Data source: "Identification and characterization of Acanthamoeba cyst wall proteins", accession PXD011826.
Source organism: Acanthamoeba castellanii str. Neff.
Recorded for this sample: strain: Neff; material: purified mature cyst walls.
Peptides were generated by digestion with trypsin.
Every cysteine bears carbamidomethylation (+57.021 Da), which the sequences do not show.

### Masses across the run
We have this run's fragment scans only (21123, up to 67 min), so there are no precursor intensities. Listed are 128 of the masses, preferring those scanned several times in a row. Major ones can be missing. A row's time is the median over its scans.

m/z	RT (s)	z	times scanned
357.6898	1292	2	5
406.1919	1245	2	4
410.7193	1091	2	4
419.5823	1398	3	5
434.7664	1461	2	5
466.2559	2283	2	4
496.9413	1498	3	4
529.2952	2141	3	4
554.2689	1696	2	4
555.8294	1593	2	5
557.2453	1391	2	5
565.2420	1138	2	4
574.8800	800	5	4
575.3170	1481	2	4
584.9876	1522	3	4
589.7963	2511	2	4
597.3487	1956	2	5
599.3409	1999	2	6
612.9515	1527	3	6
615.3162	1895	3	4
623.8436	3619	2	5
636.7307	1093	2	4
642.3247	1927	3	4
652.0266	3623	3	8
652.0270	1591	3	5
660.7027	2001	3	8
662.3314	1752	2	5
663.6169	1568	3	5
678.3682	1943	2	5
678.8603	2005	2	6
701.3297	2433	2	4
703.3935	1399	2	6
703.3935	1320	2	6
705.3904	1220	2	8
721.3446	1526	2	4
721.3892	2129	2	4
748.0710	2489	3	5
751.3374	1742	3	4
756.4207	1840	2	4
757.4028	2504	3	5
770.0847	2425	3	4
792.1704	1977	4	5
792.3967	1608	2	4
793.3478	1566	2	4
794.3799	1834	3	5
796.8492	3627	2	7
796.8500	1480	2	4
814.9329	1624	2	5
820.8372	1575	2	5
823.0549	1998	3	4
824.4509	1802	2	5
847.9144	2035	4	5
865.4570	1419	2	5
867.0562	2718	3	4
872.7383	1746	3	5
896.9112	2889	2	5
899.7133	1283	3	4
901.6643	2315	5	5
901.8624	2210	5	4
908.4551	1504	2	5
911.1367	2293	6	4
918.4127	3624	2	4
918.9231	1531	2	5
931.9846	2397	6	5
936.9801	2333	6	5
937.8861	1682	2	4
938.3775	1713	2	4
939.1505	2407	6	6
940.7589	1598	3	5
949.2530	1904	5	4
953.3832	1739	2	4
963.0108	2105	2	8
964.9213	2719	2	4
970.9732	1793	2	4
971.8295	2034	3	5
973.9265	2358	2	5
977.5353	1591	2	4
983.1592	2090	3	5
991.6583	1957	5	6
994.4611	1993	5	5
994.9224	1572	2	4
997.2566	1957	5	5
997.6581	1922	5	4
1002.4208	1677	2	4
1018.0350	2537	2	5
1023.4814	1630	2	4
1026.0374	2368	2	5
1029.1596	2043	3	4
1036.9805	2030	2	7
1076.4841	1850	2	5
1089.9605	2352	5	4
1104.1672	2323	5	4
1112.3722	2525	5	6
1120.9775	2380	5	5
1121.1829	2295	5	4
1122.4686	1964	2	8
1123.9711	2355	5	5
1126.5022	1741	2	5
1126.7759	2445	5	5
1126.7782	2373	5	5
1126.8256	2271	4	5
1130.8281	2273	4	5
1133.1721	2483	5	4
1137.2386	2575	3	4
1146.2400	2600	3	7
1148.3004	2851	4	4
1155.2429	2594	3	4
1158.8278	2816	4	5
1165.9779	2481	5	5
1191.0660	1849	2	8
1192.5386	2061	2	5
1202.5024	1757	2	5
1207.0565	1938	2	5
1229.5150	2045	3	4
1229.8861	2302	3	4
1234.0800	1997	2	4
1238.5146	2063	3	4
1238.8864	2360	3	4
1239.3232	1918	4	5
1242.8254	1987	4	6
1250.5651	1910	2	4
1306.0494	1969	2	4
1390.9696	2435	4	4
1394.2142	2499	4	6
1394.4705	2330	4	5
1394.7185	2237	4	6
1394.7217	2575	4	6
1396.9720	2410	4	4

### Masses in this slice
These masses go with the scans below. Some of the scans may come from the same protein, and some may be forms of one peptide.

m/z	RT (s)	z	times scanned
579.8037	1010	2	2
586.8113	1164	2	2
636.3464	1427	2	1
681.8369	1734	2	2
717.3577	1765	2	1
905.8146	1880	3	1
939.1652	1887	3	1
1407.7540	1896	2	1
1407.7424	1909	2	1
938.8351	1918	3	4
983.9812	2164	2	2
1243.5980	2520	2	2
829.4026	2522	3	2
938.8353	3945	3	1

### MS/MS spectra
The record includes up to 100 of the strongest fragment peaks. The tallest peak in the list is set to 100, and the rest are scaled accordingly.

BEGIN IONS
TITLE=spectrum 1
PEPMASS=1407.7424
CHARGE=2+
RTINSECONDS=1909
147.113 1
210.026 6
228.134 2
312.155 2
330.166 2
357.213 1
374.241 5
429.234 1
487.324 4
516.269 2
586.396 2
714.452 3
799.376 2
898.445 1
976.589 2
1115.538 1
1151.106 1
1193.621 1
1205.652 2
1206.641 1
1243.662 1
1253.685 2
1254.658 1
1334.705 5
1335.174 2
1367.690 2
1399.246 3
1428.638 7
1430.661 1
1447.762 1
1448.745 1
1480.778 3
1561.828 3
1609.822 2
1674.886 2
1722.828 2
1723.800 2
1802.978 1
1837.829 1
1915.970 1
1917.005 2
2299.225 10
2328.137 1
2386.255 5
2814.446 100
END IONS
Putative peptide: VTEVSPADVNKLNIEGGDYVQVINIK - near certain
Source protein: Choice-of-anchor A domain-containing protein (ACA1_164810, L8GRM4)
Peak annotations: 147.113 y1, 312.155 b3-H2O, 330.166 b3, 357.213 y3-NH3, 374.241 y3, 429.234 b4, 487.324 y4, 516.269 b5, 586.396 y5, 714.452 y6, 799.376 b8, 898.445 b9, 976.589 y8, 1193.621 y22 2+, 1205.652 y11, 1253.685 b12, 1334.705 y12, 1367.690 b13, 1399.246 p-NH3 2+, 1447.762 y13, 1480.778 b14, 1561.828 y14, 1609.822 b15, 1674.886 y15, 1802.978 y16, 2299.225 y21, 2328.137 b22, 2386.255 y22

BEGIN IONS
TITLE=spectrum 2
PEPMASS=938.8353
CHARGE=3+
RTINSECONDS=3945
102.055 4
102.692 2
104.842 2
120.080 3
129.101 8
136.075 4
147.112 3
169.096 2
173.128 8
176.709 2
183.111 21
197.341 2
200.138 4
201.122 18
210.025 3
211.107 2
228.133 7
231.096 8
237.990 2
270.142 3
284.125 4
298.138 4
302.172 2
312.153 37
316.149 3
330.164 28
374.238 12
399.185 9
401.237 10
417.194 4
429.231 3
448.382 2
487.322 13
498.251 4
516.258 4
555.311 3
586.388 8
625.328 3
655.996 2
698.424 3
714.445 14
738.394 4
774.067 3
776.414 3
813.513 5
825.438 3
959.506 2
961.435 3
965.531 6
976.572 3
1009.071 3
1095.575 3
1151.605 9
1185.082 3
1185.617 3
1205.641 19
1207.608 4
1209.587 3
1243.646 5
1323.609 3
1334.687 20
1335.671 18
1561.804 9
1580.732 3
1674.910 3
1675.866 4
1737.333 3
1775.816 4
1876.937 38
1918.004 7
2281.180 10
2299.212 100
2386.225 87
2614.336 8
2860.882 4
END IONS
The same neutral mass as scan 1, in a different charge state, but 34 min later. Shared peaks include scan 1's y6, y8, y11, y12, y14, y15, y21 and y22.
Putative peptide: VTEVSPADVNKLNIEGGDYVQVINIK - near certain
Source protein: Choice-of-anchor A domain-containing protein (ACA1_164810, L8GRM4)
Peak annotations: 102.055 immonium E, 129.101 y1-H2O, 136.075 immonium Y, 147.112 y1, 169.096 int. PA, 173.128 a2, 183.111 b2-H2O, 200.138 int. LN-CO, 201.122 b2, 228.133 int. LN, 231.096 int. TE, 298.138 int. EVS-H2O, 302.172 a3, 312.153 b3-H2O, 316.149 int. EVS, 330.164 b3, 374.238 y3, 401.237 a4, 417.194 int. TEVS, 429.231 b4, 487.322 y4, 498.251 b5-H2O, 516.258 b5, 586.388 y5, 625.328 int. PADVNK, 714.445 y6, 813.513 y7, 976.572 y8, 1205.641 y11, 1334.687 y12, 1561.804 y14, 1674.910 y15, 2281.180 y21-H2O, 2299.212 y21, 2386.225 y22, 2614.336 y24

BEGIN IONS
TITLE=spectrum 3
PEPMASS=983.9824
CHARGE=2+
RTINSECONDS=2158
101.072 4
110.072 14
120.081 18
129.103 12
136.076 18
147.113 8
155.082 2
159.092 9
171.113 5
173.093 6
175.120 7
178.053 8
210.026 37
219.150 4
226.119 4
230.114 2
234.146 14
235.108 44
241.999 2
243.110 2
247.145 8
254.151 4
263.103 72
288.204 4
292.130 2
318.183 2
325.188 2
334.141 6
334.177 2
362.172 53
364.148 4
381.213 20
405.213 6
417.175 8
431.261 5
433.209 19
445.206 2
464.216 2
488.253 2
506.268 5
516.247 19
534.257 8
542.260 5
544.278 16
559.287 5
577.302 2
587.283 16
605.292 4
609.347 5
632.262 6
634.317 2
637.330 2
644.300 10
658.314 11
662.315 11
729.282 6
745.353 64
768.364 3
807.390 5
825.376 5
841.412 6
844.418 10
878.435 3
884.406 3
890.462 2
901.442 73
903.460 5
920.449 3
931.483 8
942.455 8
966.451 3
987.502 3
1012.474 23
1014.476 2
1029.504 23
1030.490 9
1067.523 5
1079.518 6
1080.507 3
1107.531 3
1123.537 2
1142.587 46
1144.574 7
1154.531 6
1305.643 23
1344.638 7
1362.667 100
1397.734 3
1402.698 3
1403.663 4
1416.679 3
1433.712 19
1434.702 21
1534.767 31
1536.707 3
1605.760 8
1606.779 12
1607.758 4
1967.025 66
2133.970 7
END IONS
Putative peptide: DFVATAGYLQGVSNYFSK - near certain
Source protein: Choice-of-anchor A domain-containing protein (ACA1_164810, L8GRM4)
Peak annotations: 101.072 immonium Q, 120.081 immonium F, 129.103 y1-H2O, 136.076 immonium Y, 147.113 y1, 155.082 int. AT-H2O, 171.113 int. VA, 173.093 int. AT, 219.150 int. FV-CO, 230.114 int. TAG, 234.146 y2, 235.108 a2, 247.145 int. FV, 263.103 b2, 292.130 int. AGY, 318.183 int. FVA, 334.177 a3, 362.172 b3, 381.213 y3, 405.213 a4, 433.209 b4, 464.216 int. VSNY, 516.247 b5-H2O, 534.257 b5, 544.278 y4, 577.302 a6, 587.283 b6-H2O, 605.292 b6, 634.317 a7, 644.300 b7-H2O, 658.314 y5, 662.315 b7, 745.353 y6, 825.376 b8, 844.418 y7, 884.406 y8-NH3, 901.442 y8, 920.449 b9-H2O, 1012.474 y9-NH3, 1029.504 y9, 1123.537 b11, 1142.587 y10, 1305.643 y11, 1362.667 y12, 1416.679 y13-NH3, 1433.712 y13, 1534.767 y14

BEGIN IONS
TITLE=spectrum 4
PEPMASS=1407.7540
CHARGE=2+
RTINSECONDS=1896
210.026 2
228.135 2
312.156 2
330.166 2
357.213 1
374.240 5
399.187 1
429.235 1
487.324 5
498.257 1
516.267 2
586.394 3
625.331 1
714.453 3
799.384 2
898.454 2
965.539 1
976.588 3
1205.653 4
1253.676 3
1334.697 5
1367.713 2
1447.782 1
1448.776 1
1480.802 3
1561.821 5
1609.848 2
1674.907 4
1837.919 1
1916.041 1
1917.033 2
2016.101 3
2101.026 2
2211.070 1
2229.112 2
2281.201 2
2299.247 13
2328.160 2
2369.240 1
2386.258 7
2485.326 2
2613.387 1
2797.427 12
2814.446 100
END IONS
Same neutral mass as scan 2, at another charge, but 34 min earlier. Recurring here: scan 2's y6, y8, y11, y12, y14, y15, y21 and y22.
Putative peptide: VTEVSPADVNKLNIEGGDYVQVINIK - near certain
Source protein: Choice-of-anchor A domain-containing protein (ACA1_164810, L8GRM4)
Peak annotations: 228.135 int. LN, 312.156 b3-H2O, 330.166 b3, 357.213 y3-NH3, 374.240 y3, 429.235 b4, 487.324 y4, 498.257 b5-H2O, 516.267 b5, 586.394 y5, 625.331 int. PADVNK, 714.453 y6, 799.384 b8, 898.454 b9, 976.588 y8, 1205.653 y11, 1253.676 b12, 1334.697 y12, 1367.713 b13, 1447.782 y13, 1448.776 y13 isotope, 1480.802 b14, 1561.821 y14, 1609.848 b15, 1674.907 y15, 1917.033 y17, 2016.101 y18, 2229.112 b21, 2281.201 y21-H2O, 2299.247 y21, 2328.160 b22, 2369.240 y22-NH3, 2386.258 y22, 2485.326 y23

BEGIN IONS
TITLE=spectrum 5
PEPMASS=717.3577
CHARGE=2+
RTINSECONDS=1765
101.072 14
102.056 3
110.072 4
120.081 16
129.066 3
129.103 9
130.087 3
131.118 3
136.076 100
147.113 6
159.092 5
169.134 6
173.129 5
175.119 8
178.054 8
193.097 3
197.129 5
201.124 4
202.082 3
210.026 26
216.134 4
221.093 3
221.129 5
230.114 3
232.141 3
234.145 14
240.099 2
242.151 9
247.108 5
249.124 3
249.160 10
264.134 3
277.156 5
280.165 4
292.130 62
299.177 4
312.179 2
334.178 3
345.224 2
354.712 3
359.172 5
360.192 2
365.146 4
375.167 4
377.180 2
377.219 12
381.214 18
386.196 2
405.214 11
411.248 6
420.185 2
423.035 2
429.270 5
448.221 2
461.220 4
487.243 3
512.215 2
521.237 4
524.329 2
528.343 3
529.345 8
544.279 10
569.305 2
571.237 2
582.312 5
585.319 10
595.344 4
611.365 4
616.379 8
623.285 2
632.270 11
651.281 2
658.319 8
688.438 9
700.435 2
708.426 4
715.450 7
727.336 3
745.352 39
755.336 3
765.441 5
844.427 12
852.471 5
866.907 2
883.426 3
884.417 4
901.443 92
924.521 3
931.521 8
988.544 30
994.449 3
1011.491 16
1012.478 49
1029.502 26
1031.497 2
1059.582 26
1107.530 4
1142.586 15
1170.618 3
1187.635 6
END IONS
Compared with scan 3, this peptide measures about 533.25 Da lighter. Recurring here: scan 3's y3, y4, y5, y6, y7, y8, y9 and y10. Shifted by that mass: that scan's b7 to 129.066 (b2 here), b8 to 292.130 (b3 here).
Putative peptide: AGYLQGVSNYFSK - near certain
Source protein: Choice-of-anchor A domain-containing protein (ACA1_164810, L8GRM4)
Peak annotations: 101.072 a2, 120.081 immonium F, 129.066 b2, 129.103 y1-H2O, 130.087 y1-NH3, 136.076 immonium Y, 147.113 y1, 193.097 int. GY-CO, 202.082 int. SN, 216.134 y2-H2O, 221.093 int. GY, 234.145 y2, 242.151 int. LQ, 249.160 int. YL-CO, 264.134 a3, 277.156 int. YL, 292.130 b3, 334.178 int. GYL, 365.146 int. SNY, 377.219 a4, 381.214 y3, 405.214 b4, 512.215 int. SNYF, 544.279 y4, 658.319 y5, 727.336 y6-H2O, 745.352 y6, 844.427 y7, 883.426 y8-H2O, 884.417 y8-NH3, 901.443 y8, 1011.491 y9-H2O, 1012.478 y9-NH3, 1029.502 y9, 1142.586 y10

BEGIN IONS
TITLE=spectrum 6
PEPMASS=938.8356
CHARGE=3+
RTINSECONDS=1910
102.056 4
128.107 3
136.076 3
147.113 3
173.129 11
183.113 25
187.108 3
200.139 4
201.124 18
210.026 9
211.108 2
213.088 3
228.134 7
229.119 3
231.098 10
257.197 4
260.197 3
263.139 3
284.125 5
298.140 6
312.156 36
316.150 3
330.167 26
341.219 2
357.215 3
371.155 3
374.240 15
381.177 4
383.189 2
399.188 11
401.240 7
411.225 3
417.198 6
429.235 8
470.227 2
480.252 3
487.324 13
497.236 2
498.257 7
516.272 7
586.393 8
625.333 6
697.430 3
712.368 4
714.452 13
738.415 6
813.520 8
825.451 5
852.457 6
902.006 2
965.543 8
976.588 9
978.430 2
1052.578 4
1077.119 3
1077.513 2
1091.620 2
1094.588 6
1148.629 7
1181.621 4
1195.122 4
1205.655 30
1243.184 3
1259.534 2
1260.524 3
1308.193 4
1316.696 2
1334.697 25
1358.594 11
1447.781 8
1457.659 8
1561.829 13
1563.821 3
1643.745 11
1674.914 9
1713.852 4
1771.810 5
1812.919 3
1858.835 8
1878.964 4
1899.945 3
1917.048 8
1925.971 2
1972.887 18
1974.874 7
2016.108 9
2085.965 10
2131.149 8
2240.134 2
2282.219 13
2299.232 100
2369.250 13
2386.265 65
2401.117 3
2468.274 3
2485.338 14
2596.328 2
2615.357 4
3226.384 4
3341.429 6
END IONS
The same precursor as scan 2, but 34 min earlier. The peaks in common include that scan's y7, y8, y11, y12, y14, y15, y21 and y22.
Putative peptide: VTEVSPADVNKLNIEGGDYVQVINIK - near certain
Source protein: Choice-of-anchor A domain-containing protein (ACA1_164810, L8GRM4)
Peak annotations: 102.056 immonium E, 136.076 immonium Y, 147.113 y1, 173.129 a2, 183.113 b2-H2O, 187.108 int. VS, 200.139 int. LN-CO, 201.124 b2, 211.108 int. EV-H2O, 213.088 int. TE-H2O, 228.134 int. LN, 229.119 int. EV, 231.098 int. TE, 260.197 y2, 263.139 int. YV, 284.125 int. PAD, 298.140 int. EVS-H2O, 312.156 b3-H2O, 316.150 int. EVS, 330.167 b3, 341.219 int. LNI, 357.215 y3-NH3, 371.155 int. SPAD, 374.240 y3, 401.240 a4, 411.225 b4-H2O, 417.198 int. TEVS, 429.235 b4, 487.324 y4, 497.236 int. PADVN, 498.257 b5-H2O, 516.272 b5, 586.393 y5, 625.333 int. PADVNK, 697.430 y6-NH3, 714.452 y6, 813.520 y7, 902.006 y16 2+, 976.588 y8, 1091.620 y9, 1148.629 y10, 1205.655 y11, 1316.696 y12-H2O, 1334.697 y12, 1447.781 y13, 1561.829 y14, 1674.914 y15, 1917.048 y17, 2016.108 y18, 2131.149 y19, 2282.219 y21-NH3, 2299.232 y21, 2369.250 y22-NH3, 2386.265 y22, 2485.338 y23

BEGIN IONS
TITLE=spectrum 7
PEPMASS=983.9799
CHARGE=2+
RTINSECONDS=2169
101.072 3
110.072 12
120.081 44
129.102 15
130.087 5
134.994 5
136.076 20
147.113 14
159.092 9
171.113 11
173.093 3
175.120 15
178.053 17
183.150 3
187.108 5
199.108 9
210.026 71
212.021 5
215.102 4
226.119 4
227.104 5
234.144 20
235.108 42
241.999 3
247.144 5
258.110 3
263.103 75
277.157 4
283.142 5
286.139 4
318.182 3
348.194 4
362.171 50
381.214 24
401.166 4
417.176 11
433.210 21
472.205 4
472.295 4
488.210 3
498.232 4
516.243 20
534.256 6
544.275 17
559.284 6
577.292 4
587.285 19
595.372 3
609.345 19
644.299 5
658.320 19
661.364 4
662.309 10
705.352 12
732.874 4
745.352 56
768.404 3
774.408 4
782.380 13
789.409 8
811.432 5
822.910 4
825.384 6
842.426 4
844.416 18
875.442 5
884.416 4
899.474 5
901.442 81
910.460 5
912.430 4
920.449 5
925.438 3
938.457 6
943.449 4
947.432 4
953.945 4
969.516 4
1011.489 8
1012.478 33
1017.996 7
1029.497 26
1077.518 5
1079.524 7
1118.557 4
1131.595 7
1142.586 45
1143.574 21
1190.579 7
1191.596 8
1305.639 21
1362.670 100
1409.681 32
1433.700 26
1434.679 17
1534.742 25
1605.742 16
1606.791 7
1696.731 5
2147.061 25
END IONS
The same precursor as scan 3 and at about the same time. Shared peaks include scan 3's y7, y8, y9, y10, y11, y12, y13 and y14.
Putative peptide: DFVATAGYLQGVSNYFSK - near certain
Source protein: Choice-of-anchor A domain-containing protein (ACA1_164810, L8GRM4)
Peak annotations: 101.072 immonium Q, 120.081 immonium F, 129.102 y1-H2O, 130.087 y1-NH3, 136.076 immonium Y, 147.113 y1, 171.113 int. VA, 173.093 int. AT, 187.108 int. VS, 234.144 y2, 235.108 a2, 247.144 int. FV, 263.103 b2, 277.157 int. YL, 318.182 int. FVA, 362.171 b3, 381.214 y3, 433.210 b4, 516.243 b5-H2O, 534.256 b5, 544.275 y4, 587.285 b6-H2O, 644.299 b7-H2O, 658.320 y5, 662.309 b7, 745.352 y6, 825.384 b8, 844.416 y7, 884.416 y8-NH3, 901.442 y8, 920.449 b9-H2O, 938.457 b9, 1011.489 y9-H2O, 1012.478 y9-NH3, 1029.497 y9, 1142.586 y10, 1305.639 y11, 1362.670 y12, 1433.700 y13, 1534.742 y14

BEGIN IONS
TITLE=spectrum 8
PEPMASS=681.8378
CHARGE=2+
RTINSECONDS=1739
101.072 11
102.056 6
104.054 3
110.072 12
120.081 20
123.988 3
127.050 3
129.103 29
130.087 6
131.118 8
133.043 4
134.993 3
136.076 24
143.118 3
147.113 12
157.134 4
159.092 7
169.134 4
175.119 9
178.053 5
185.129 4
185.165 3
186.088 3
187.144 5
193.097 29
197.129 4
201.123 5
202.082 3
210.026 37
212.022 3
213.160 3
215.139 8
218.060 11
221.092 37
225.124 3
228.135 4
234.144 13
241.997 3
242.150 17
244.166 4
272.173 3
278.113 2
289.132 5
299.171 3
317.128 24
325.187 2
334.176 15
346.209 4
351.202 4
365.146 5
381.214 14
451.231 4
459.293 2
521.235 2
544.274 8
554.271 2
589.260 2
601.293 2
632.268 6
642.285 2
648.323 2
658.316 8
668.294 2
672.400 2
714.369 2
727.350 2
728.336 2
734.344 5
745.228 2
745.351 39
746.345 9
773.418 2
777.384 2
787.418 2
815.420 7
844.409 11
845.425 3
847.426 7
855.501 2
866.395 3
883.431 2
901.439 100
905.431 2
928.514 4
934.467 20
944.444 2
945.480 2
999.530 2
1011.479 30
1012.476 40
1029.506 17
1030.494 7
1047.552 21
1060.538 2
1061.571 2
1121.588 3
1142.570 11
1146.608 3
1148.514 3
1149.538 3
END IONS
Compared with scan 5, the neutral mass is about 71.04 Da lighter. Recurring here: scan 5's y3, y4, y5, y6, y7, y8, y9 and y10. Shifted by that mass: scan 5's b3 to 221.092 (b2 here), b4 to 334.176 (b3 here).
Putative peptide: GYLQGVSNYFSK - near certain
Source protein: Choice-of-anchor A domain-containing protein (ACA1_164810, L8GRM4)
Peak annotations: 101.072 immonium Q, 120.081 immonium F, 129.103 y1-H2O, 130.087 y1-NH3, 136.076 immonium Y, 147.113 y1, 186.088 int. QG, 193.097 a2, 202.082 int. SN, 221.092 b2, 234.144 y2, 242.150 int. LQ, 278.113 int. NY, 299.171 int. LQG, 334.176 b3, 365.146 int. SNY, 381.214 y3, 451.231 y8 2+, 544.274 y4, 601.293 b6-NH3, 658.316 y5, 727.350 y6-H2O, 728.336 y6-NH3, 745.351 y6, 844.409 y7, 883.431 y8-H2O, 901.439 y8, 1011.479 y9-H2O, 1012.476 y9-NH3, 1029.506 y9, 1142.570 y10

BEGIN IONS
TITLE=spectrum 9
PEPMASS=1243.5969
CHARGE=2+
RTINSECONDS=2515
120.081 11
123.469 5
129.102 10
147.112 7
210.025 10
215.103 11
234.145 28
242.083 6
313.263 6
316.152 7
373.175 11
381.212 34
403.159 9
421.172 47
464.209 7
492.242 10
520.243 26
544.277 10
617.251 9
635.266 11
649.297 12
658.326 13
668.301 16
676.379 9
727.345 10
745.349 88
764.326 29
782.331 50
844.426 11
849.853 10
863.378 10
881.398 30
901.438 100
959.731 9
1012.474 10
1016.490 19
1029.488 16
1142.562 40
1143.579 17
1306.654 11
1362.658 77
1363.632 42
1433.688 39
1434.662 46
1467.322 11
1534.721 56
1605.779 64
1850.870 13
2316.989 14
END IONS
Compared with scan 3, this peptide measures about 519.23 Da heavier. Shared peaks include scan 3's y5, y6, y7, y8, y9, y10, y12 and y13. Moved by the same mass: scan 3's b2 to 782.331 (b7 here), b3 to 881.398 (b8 here).
Putative peptide: DVTGFDFVATAGYLQGVSNYFSK - near certain
Source protein: Choice-of-anchor A domain-containing protein (ACA1_164810, L8GRM4)
Peak annotations: 120.081 immonium F, 129.102 y1-H2O, 147.112 y1, 215.103 b2, 234.145 y2, 316.152 b3, 373.175 b4, 381.212 y3, 421.172 int. TGFD, 492.242 a5, 520.243 b5, 544.277 y4, 617.251 b6-H2O, 635.266 b6, 658.326 y5, 727.345 y6-H2O, 745.349 y6, 764.326 b7-H2O, 782.331 b7, 844.426 y7, 863.378 b8-H2O, 881.398 b8, 901.438 y8, 1012.474 y9-NH3, 1029.488 y9, 1142.562 y10, 1362.658 y12, 1433.688 y13, 1605.779 y15

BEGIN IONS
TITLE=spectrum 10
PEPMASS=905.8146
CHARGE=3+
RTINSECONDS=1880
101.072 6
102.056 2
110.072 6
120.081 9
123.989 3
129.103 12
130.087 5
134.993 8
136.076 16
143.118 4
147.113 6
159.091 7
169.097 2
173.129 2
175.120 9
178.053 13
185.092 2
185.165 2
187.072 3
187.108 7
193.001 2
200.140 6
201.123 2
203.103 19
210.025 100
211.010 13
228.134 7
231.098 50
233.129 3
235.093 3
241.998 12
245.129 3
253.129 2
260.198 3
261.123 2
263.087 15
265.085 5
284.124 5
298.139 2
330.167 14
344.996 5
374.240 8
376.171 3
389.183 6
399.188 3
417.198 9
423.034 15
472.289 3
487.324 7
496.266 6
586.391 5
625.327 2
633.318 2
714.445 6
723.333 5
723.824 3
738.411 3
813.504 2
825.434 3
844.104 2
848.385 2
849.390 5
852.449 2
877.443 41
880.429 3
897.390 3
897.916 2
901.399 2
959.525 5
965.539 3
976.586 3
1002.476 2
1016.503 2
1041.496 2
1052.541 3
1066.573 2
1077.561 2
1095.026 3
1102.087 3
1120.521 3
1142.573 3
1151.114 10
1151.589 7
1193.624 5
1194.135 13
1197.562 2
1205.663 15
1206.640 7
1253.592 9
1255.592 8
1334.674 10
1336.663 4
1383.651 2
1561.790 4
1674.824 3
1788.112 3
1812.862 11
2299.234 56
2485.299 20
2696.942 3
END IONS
Compared with scan 1, the neutral mass is about 99.05 Da lighter. The peaks in common include scan 1's y3, y4, y5, y6, y8, y11, y21 and y22 2+.
Putative peptide: TEVSPADVNKLNIEGGDYVQVINIK - near certain
Source protein: Choice-of-anchor A domain-containing protein (ACA1_164810, L8GRM4)
Peak annotations: 101.072 immonium Q, 102.056 immonium E, 129.103 y1-H2O, 130.087 y1-NH3, 136.076 immonium Y, 147.113 y1, 203.103 a2, 231.098 b2, 260.198 y2, 284.124 int. PAD, 330.167 b3, 374.240 y3, 399.188 b4-H2O, 417.198 b4, 487.324 y4, 586.391 y5, 625.327 int. PADVNK, 714.445 y6, 813.504 y7, 976.586 y8, 1193.624 y22 2+, 1194.135 y22 2+ isotope, 1205.663 y11, 1334.674 y12, 2299.234 y21, 2485.299 y23

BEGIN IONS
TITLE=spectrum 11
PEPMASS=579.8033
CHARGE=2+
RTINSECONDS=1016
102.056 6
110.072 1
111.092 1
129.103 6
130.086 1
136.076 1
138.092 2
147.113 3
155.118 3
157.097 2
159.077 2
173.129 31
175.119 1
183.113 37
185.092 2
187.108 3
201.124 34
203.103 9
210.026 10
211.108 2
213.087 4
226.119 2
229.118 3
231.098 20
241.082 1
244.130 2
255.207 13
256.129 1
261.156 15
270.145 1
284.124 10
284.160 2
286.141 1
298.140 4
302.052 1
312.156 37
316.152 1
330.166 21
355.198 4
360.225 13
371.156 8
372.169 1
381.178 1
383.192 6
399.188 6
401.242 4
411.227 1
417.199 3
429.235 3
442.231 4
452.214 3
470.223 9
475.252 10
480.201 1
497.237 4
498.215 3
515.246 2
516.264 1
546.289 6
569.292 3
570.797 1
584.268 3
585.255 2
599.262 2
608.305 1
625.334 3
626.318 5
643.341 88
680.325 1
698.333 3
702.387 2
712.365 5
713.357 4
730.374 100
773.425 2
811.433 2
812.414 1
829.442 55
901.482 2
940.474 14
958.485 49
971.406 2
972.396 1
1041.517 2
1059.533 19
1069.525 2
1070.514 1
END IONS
Compared with scan 1, this peptide measures about 1655.88 Da lighter. Shared peaks include scan 1's b3, b4, b5 and y1. Moved by the same mass: that scan's y21 to 643.341 (y6 here), y22 to 730.374 (y7 here).
Putative peptide: VTEVSPADVNK - near certain
Source protein: Choice-of-anchor A domain-containing protein (ACA1_164810, L8GRM4)
Peak annotations: 102.056 immonium E, 129.103 y1-H2O, 130.086 y1-NH3, 147.113 y1, 157.097 int. SP-CO, 173.129 a2, 183.113 b2-H2O, 185.092 int. SP, 187.108 int. VS, 201.124 b2, 203.103 int. TE-CO, 211.108 int. EV-H2O, 213.087 int. TE-H2O, 229.118 int. EV, 231.098 int. TE, 244.130 y2-NH3, 256.129 int. SPA, 261.156 y2, 284.124 int. PAD, 284.160 int. VSP, 286.141 int. ADV, 298.140 int. EVS-H2O, 312.156 b3-H2O, 316.152 int. EVS, 330.166 b3, 355.198 int. VSPA, 360.225 y3, 371.156 int. SPAD, 383.192 int. PADV, 401.242 a4, 411.227 b4-H2O, 417.199 int. TEVS, 429.235 b4, 475.252 y4, 497.237 int. PADVN, 516.264 b5, 546.289 y5, 570.797 p-H2O 2+, 625.334 y6-H2O, 626.318 y6-NH3, 643.341 y6, 712.365 y7-H2O, 730.374 y7, 811.433 y8-H2O, 812.414 y8-NH3, 829.442 y8, 940.474 y9-H2O, 958.485 y9, 1041.517 y10-H2O, 1059.533 y10

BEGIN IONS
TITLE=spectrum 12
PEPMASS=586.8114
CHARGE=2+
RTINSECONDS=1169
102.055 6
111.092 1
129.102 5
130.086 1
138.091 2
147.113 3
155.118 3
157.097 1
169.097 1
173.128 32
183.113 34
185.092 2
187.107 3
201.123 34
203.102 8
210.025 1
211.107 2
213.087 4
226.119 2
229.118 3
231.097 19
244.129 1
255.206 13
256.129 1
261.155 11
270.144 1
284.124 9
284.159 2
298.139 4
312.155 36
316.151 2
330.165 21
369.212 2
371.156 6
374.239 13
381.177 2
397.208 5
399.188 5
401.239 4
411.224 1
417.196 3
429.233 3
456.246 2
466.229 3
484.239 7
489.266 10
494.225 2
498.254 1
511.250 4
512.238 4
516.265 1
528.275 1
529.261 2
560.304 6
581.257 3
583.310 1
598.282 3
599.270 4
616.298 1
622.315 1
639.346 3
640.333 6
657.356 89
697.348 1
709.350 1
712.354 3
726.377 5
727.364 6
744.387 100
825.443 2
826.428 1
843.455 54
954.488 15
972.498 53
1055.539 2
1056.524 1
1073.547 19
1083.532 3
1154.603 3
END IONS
Putative peptide: unidentified

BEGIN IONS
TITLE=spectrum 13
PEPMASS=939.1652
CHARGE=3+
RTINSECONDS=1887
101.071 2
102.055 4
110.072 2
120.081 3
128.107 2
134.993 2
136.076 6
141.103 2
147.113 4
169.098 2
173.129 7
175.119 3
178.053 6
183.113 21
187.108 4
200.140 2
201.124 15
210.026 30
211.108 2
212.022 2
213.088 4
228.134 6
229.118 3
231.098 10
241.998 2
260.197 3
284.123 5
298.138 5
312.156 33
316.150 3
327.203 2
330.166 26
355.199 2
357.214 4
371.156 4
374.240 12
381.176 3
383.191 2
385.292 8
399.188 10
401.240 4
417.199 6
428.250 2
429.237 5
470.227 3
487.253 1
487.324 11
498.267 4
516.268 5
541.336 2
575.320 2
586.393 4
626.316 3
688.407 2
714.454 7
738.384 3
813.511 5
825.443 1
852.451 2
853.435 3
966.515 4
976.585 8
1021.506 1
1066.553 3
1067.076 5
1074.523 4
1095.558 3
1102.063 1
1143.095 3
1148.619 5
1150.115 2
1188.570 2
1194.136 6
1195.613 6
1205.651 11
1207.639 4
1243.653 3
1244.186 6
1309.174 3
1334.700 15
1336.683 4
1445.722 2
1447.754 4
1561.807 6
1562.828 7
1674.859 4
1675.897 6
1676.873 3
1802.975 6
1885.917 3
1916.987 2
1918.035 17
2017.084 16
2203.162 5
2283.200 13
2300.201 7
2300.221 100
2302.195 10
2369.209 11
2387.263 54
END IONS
Against scan 4, the neutral mass is about 0.98 Da heavier. Shared peaks include scan 4's b5, y3, y4, y5, y6, y8, y11 and y12. Shifted by that mass: scan 4's y14 to 1562.828, y15 to 1675.897, y17 to 1918.035, y18 to 2017.084, y21 to 2300.221.
Putative peptide: VTEVSPADVNKLN[Deamidated]IEGGDYVQVINIK - likely; else VTEVSPADVN[Deamidated]KLNIEGGDYVQVINIK - long shot
Source protein: Choice-of-anchor A domain-containing protein (ACA1_164810, L8GRM4)
Peak annotations (best match): 101.071 immonium Q, 102.055 immonium E, 136.076 immonium Y, 141.103 int. PA-CO, 147.113 y1, 169.098 int. PA, 173.129 a2, 183.113 b2-H2O, 187.108 int. VS, 200.140 int. VQ-CO, 201.124 b2, 211.108 int. EV-H2O, 213.088 int. TE-H2O, 228.134 int. VQ, 229.118 int. EV, 231.098 int. TE, 260.197 y2, 284.123 int. PAD, 298.138 int. EVS-H2O, 312.156 b3-H2O, 316.150 int. EVS, 327.203 int. VQV, 330.166 b3, 355.199 int. VSPA, 357.214 y3-NH3, 371.156 int. SPAD, 374.240 y3, 383.191 int. PADV, 401.240 a4, 417.199 int. TEVS, 429.237 b4, 487.324 y4, 516.268 b5, 586.393 y5, 714.454 y6, 813.511 y7, 976.585 y8, 1066.553 y19 2+, 1148.619 y10, 1194.136 y22 2+, 1205.651 y11, 1243.653 y23 2+, 1334.700 y12, 1562.828 y14, 1675.897 y15, 1918.035 y17, 2017.084 y18, 2203.162 y20, 2283.200 y21-NH3, 2300.221 y21, 2369.209 y22-H2O, 2387.263 y22

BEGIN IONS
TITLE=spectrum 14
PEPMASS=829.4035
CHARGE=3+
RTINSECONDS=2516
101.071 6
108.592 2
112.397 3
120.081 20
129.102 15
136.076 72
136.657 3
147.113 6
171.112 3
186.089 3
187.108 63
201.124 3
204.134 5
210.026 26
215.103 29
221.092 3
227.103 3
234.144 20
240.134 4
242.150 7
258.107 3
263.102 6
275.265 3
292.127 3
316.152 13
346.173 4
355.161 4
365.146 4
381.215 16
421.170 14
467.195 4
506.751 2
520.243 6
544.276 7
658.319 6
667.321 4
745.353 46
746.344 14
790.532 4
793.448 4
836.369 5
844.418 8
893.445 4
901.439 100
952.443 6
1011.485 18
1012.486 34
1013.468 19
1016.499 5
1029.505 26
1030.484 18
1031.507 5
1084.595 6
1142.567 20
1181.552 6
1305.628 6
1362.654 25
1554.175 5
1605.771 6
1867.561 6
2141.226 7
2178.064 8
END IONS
Same neutral mass as scan 9, in a different charge state and at about the same time. Shared peaks include scan 9's y5, y6, y7, y8, y9, y10, y12 and y15.
Putative peptide: DVTGFDFVATAGYLQGVSNYFSK - near certain
Source protein: Choice-of-anchor A domain-containing protein (ACA1_164810, L8GRM4)
Peak annotations: 101.071 immonium Q, 120.081 immonium F, 129.102 y1-H2O, 136.076 immonium Y, 147.113 y1, 171.112 int. VA, 186.089 int. QG, 187.108 a2, 201.124 int. VT, 215.103 b2, 221.092 int. GY, 234.144 y2, 242.150 int. LQ, 263.102 int. FD, 292.127 int. AGY, 316.152 b3, 355.161 b4-H2O, 365.146 int. SNY, 381.215 y3, 421.170 int. TGFD, 467.195 int. GFDF, 520.243 b5, 544.276 y4, 658.319 y5, 745.353 y6, 844.418 y7, 901.439 y8, 952.443 b9, 1011.485 y9-H2O, 1012.486 y9-NH3, 1029.505 y9, 1142.567 y10, 1181.552 b12, 1305.628 y11, 1362.654 y12, 1605.771 y15

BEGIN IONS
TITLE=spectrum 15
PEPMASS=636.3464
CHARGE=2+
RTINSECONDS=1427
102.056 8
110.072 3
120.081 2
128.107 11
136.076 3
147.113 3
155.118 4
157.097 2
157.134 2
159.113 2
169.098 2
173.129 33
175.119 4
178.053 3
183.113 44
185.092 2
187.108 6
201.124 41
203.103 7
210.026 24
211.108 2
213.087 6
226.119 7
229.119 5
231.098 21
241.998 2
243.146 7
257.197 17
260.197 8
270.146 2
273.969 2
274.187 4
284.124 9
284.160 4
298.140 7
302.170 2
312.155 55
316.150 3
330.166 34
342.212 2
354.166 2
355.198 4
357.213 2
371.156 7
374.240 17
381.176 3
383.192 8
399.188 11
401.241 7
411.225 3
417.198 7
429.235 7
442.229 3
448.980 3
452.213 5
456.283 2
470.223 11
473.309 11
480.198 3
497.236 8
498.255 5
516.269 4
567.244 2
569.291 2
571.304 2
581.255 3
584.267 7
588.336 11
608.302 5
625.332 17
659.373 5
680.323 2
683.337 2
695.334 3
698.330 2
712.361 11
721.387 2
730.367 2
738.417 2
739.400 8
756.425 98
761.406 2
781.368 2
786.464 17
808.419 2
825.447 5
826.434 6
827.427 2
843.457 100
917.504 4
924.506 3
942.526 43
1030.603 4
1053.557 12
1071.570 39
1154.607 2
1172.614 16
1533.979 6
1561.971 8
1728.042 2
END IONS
Relative to scan 11, this peptide measures about 113.09 Da heavier. The peaks in common include that scan's b2, b3, b4 and b5. Shifted by that mass: that scan's y1 to 260.197 (y2 here), y2 to 374.240 (y3 here), y3 to 473.309 (y4 here), y4 to 588.336 (y5 here), y5 to 659.373 (y6 here).
Putative peptide: VTEVSPADVNKL - near certain
Source protein: Choice-of-anchor A domain-containing protein (ACA1_164810, L8GRM4)
Peak annotations: 102.056 immonium E, 157.097 int. SP-CO, 159.113 int. VS-CO, 169.098 int. PA, 173.129 a2, 183.113 b2-H2O, 185.092 int. SP, 187.108 int. VS, 201.124 b2, 203.103 int. TE-CO, 211.108 int. EV-H2O, 213.087 int. TE-H2O, 229.119 int. EV, 231.098 int. TE, 243.146 int. NK, 260.197 y2, 284.124 int. PAD, 284.160 int. VSP, 298.140 int. EVS-H2O, 302.170 a3, 312.155 b3-H2O, 316.150 int. EVS, 330.166 b3, 342.212 int. VNK, 355.198 int. VSPA, 357.213 y3-NH3, 371.156 int. SPAD, 374.240 y3, 383.192 int. PADV, 401.241 a4, 411.225 b4-H2O, 417.198 int. TEVS, 429.235 b4, 456.283 y4-NH3, 473.309 y4, 497.236 int. PADVN, 498.255 b5-H2O, 516.269 b5, 571.304 y5-NH3, 588.336 y5, 625.332 int. PADVNK, 659.373 y6, 738.417 y7-H2O, 739.400 y7-NH3, 756.425 y7, 781.368 b8-H2O, 825.447 y8-H2O, 826.434 y8-NH3, 843.457 y8, 942.526 y9, 1053.557 y10-H2O, 1071.570 y10, 1154.607 y11-H2O, 1172.614 y11

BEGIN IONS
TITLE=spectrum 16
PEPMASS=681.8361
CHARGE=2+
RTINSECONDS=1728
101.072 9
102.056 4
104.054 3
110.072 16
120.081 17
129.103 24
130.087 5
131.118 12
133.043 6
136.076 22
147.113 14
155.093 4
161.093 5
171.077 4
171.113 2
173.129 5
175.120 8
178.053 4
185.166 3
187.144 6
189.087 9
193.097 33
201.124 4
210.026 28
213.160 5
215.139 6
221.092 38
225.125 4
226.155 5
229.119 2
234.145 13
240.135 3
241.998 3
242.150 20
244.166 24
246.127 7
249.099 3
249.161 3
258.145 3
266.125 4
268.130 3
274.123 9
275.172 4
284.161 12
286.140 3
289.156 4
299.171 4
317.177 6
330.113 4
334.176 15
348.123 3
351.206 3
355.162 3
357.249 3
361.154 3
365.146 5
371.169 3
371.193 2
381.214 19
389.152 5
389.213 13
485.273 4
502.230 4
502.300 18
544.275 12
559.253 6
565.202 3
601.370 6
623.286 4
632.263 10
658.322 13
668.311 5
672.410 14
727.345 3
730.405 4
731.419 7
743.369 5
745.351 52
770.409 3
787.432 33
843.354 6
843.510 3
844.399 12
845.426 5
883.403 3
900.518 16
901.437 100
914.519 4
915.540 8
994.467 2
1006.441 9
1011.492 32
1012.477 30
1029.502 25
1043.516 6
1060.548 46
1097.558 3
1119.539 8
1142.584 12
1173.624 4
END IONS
Same precursor as scan 8 and at about the same time. Shared peaks include that scan's y2, y3, y4, y5, y6, y8, y9 and y10.
Putative peptide: GYLQGVSNYFSK - near certain
Source protein: Choice-of-anchor A domain-containing protein (ACA1_164810, L8GRM4)
Peak annotations: 101.072 immonium Q, 120.081 immonium F, 129.103 y1-H2O, 130.087 y1-NH3, 136.076 immonium Y, 147.113 y1, 193.097 a2, 221.092 b2, 234.145 y2, 242.150 int. LQ, 299.171 int. LQG, 334.176 b3, 365.146 int. SNY, 381.214 y3, 502.230 b5-NH3, 544.275 y4, 658.322 y5, 727.345 y6-H2O, 745.351 y6, 901.437 y8, 1011.492 y9-H2O, 1012.477 y9-NH3, 1029.502 y9, 1142.584 y10

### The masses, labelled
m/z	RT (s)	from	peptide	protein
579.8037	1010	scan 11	VTEVSPADVNK	Choice-of-anchor A domain-containing protein (L8GRM4)
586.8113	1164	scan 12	unknown	-
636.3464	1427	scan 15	VTEVSPADVNKL	Choice-of-anchor A domain-containing protein (L8GRM4)
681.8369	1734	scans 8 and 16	GYLQGVSNYFSK	Choice-of-anchor A domain-containing protein (L8GRM4)
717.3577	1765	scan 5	AGYLQGVSNYFSK	Choice-of-anchor A domain-containing protein (L8GRM4)
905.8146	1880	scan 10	TEVSPADVNKLNIEGGDYVQVINIK	Choice-of-anchor A domain-containing protein (L8GRM4)
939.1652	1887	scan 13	VTEVSPADVNKLN[Deamidated]IEGGDYVQVINIK (site uncertain)	Choice-of-anchor A domain-containing protein (L8GRM4)
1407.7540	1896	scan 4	VTEVSPADVNKLNIEGGDYVQVINIK	Choice-of-anchor A domain-containing protein (L8GRM4)
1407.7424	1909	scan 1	VTEVSPADVNKLNIEGGDYVQVINIK	Choice-of-anchor A domain-containing protein (L8GRM4)
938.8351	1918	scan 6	VTEVSPADVNKLNIEGGDYVQVINIK	Choice-of-anchor A domain-containing protein (L8GRM4)
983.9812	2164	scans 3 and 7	DFVATAGYLQGVSNYFSK	Choice-of-anchor A domain-containing protein (L8GRM4)
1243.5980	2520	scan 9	DVTGFDFVATAGYLQGVSNYFSK	Choice-of-anchor A domain-containing protein (L8GRM4)
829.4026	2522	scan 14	DVTGFDFVATAGYLQGVSNYFSK	Choice-of-anchor A domain-containing protein (L8GRM4)
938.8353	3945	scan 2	VTEVSPADVNKLNIEGGDYVQVINIK	Choice-of-anchor A domain-containing protein (L8GRM4)

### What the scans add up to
- Scans 1, 2, 3, 4, 5, 6, 7, 8, 9, 10, 11, 13, 14, 15 and 16: 8 peptides of Choice-of-anchor A domain-containing protein (ACA1_164810, L8GRM4). These scans cover residues 395-417 and 428-453 of its 532 residues.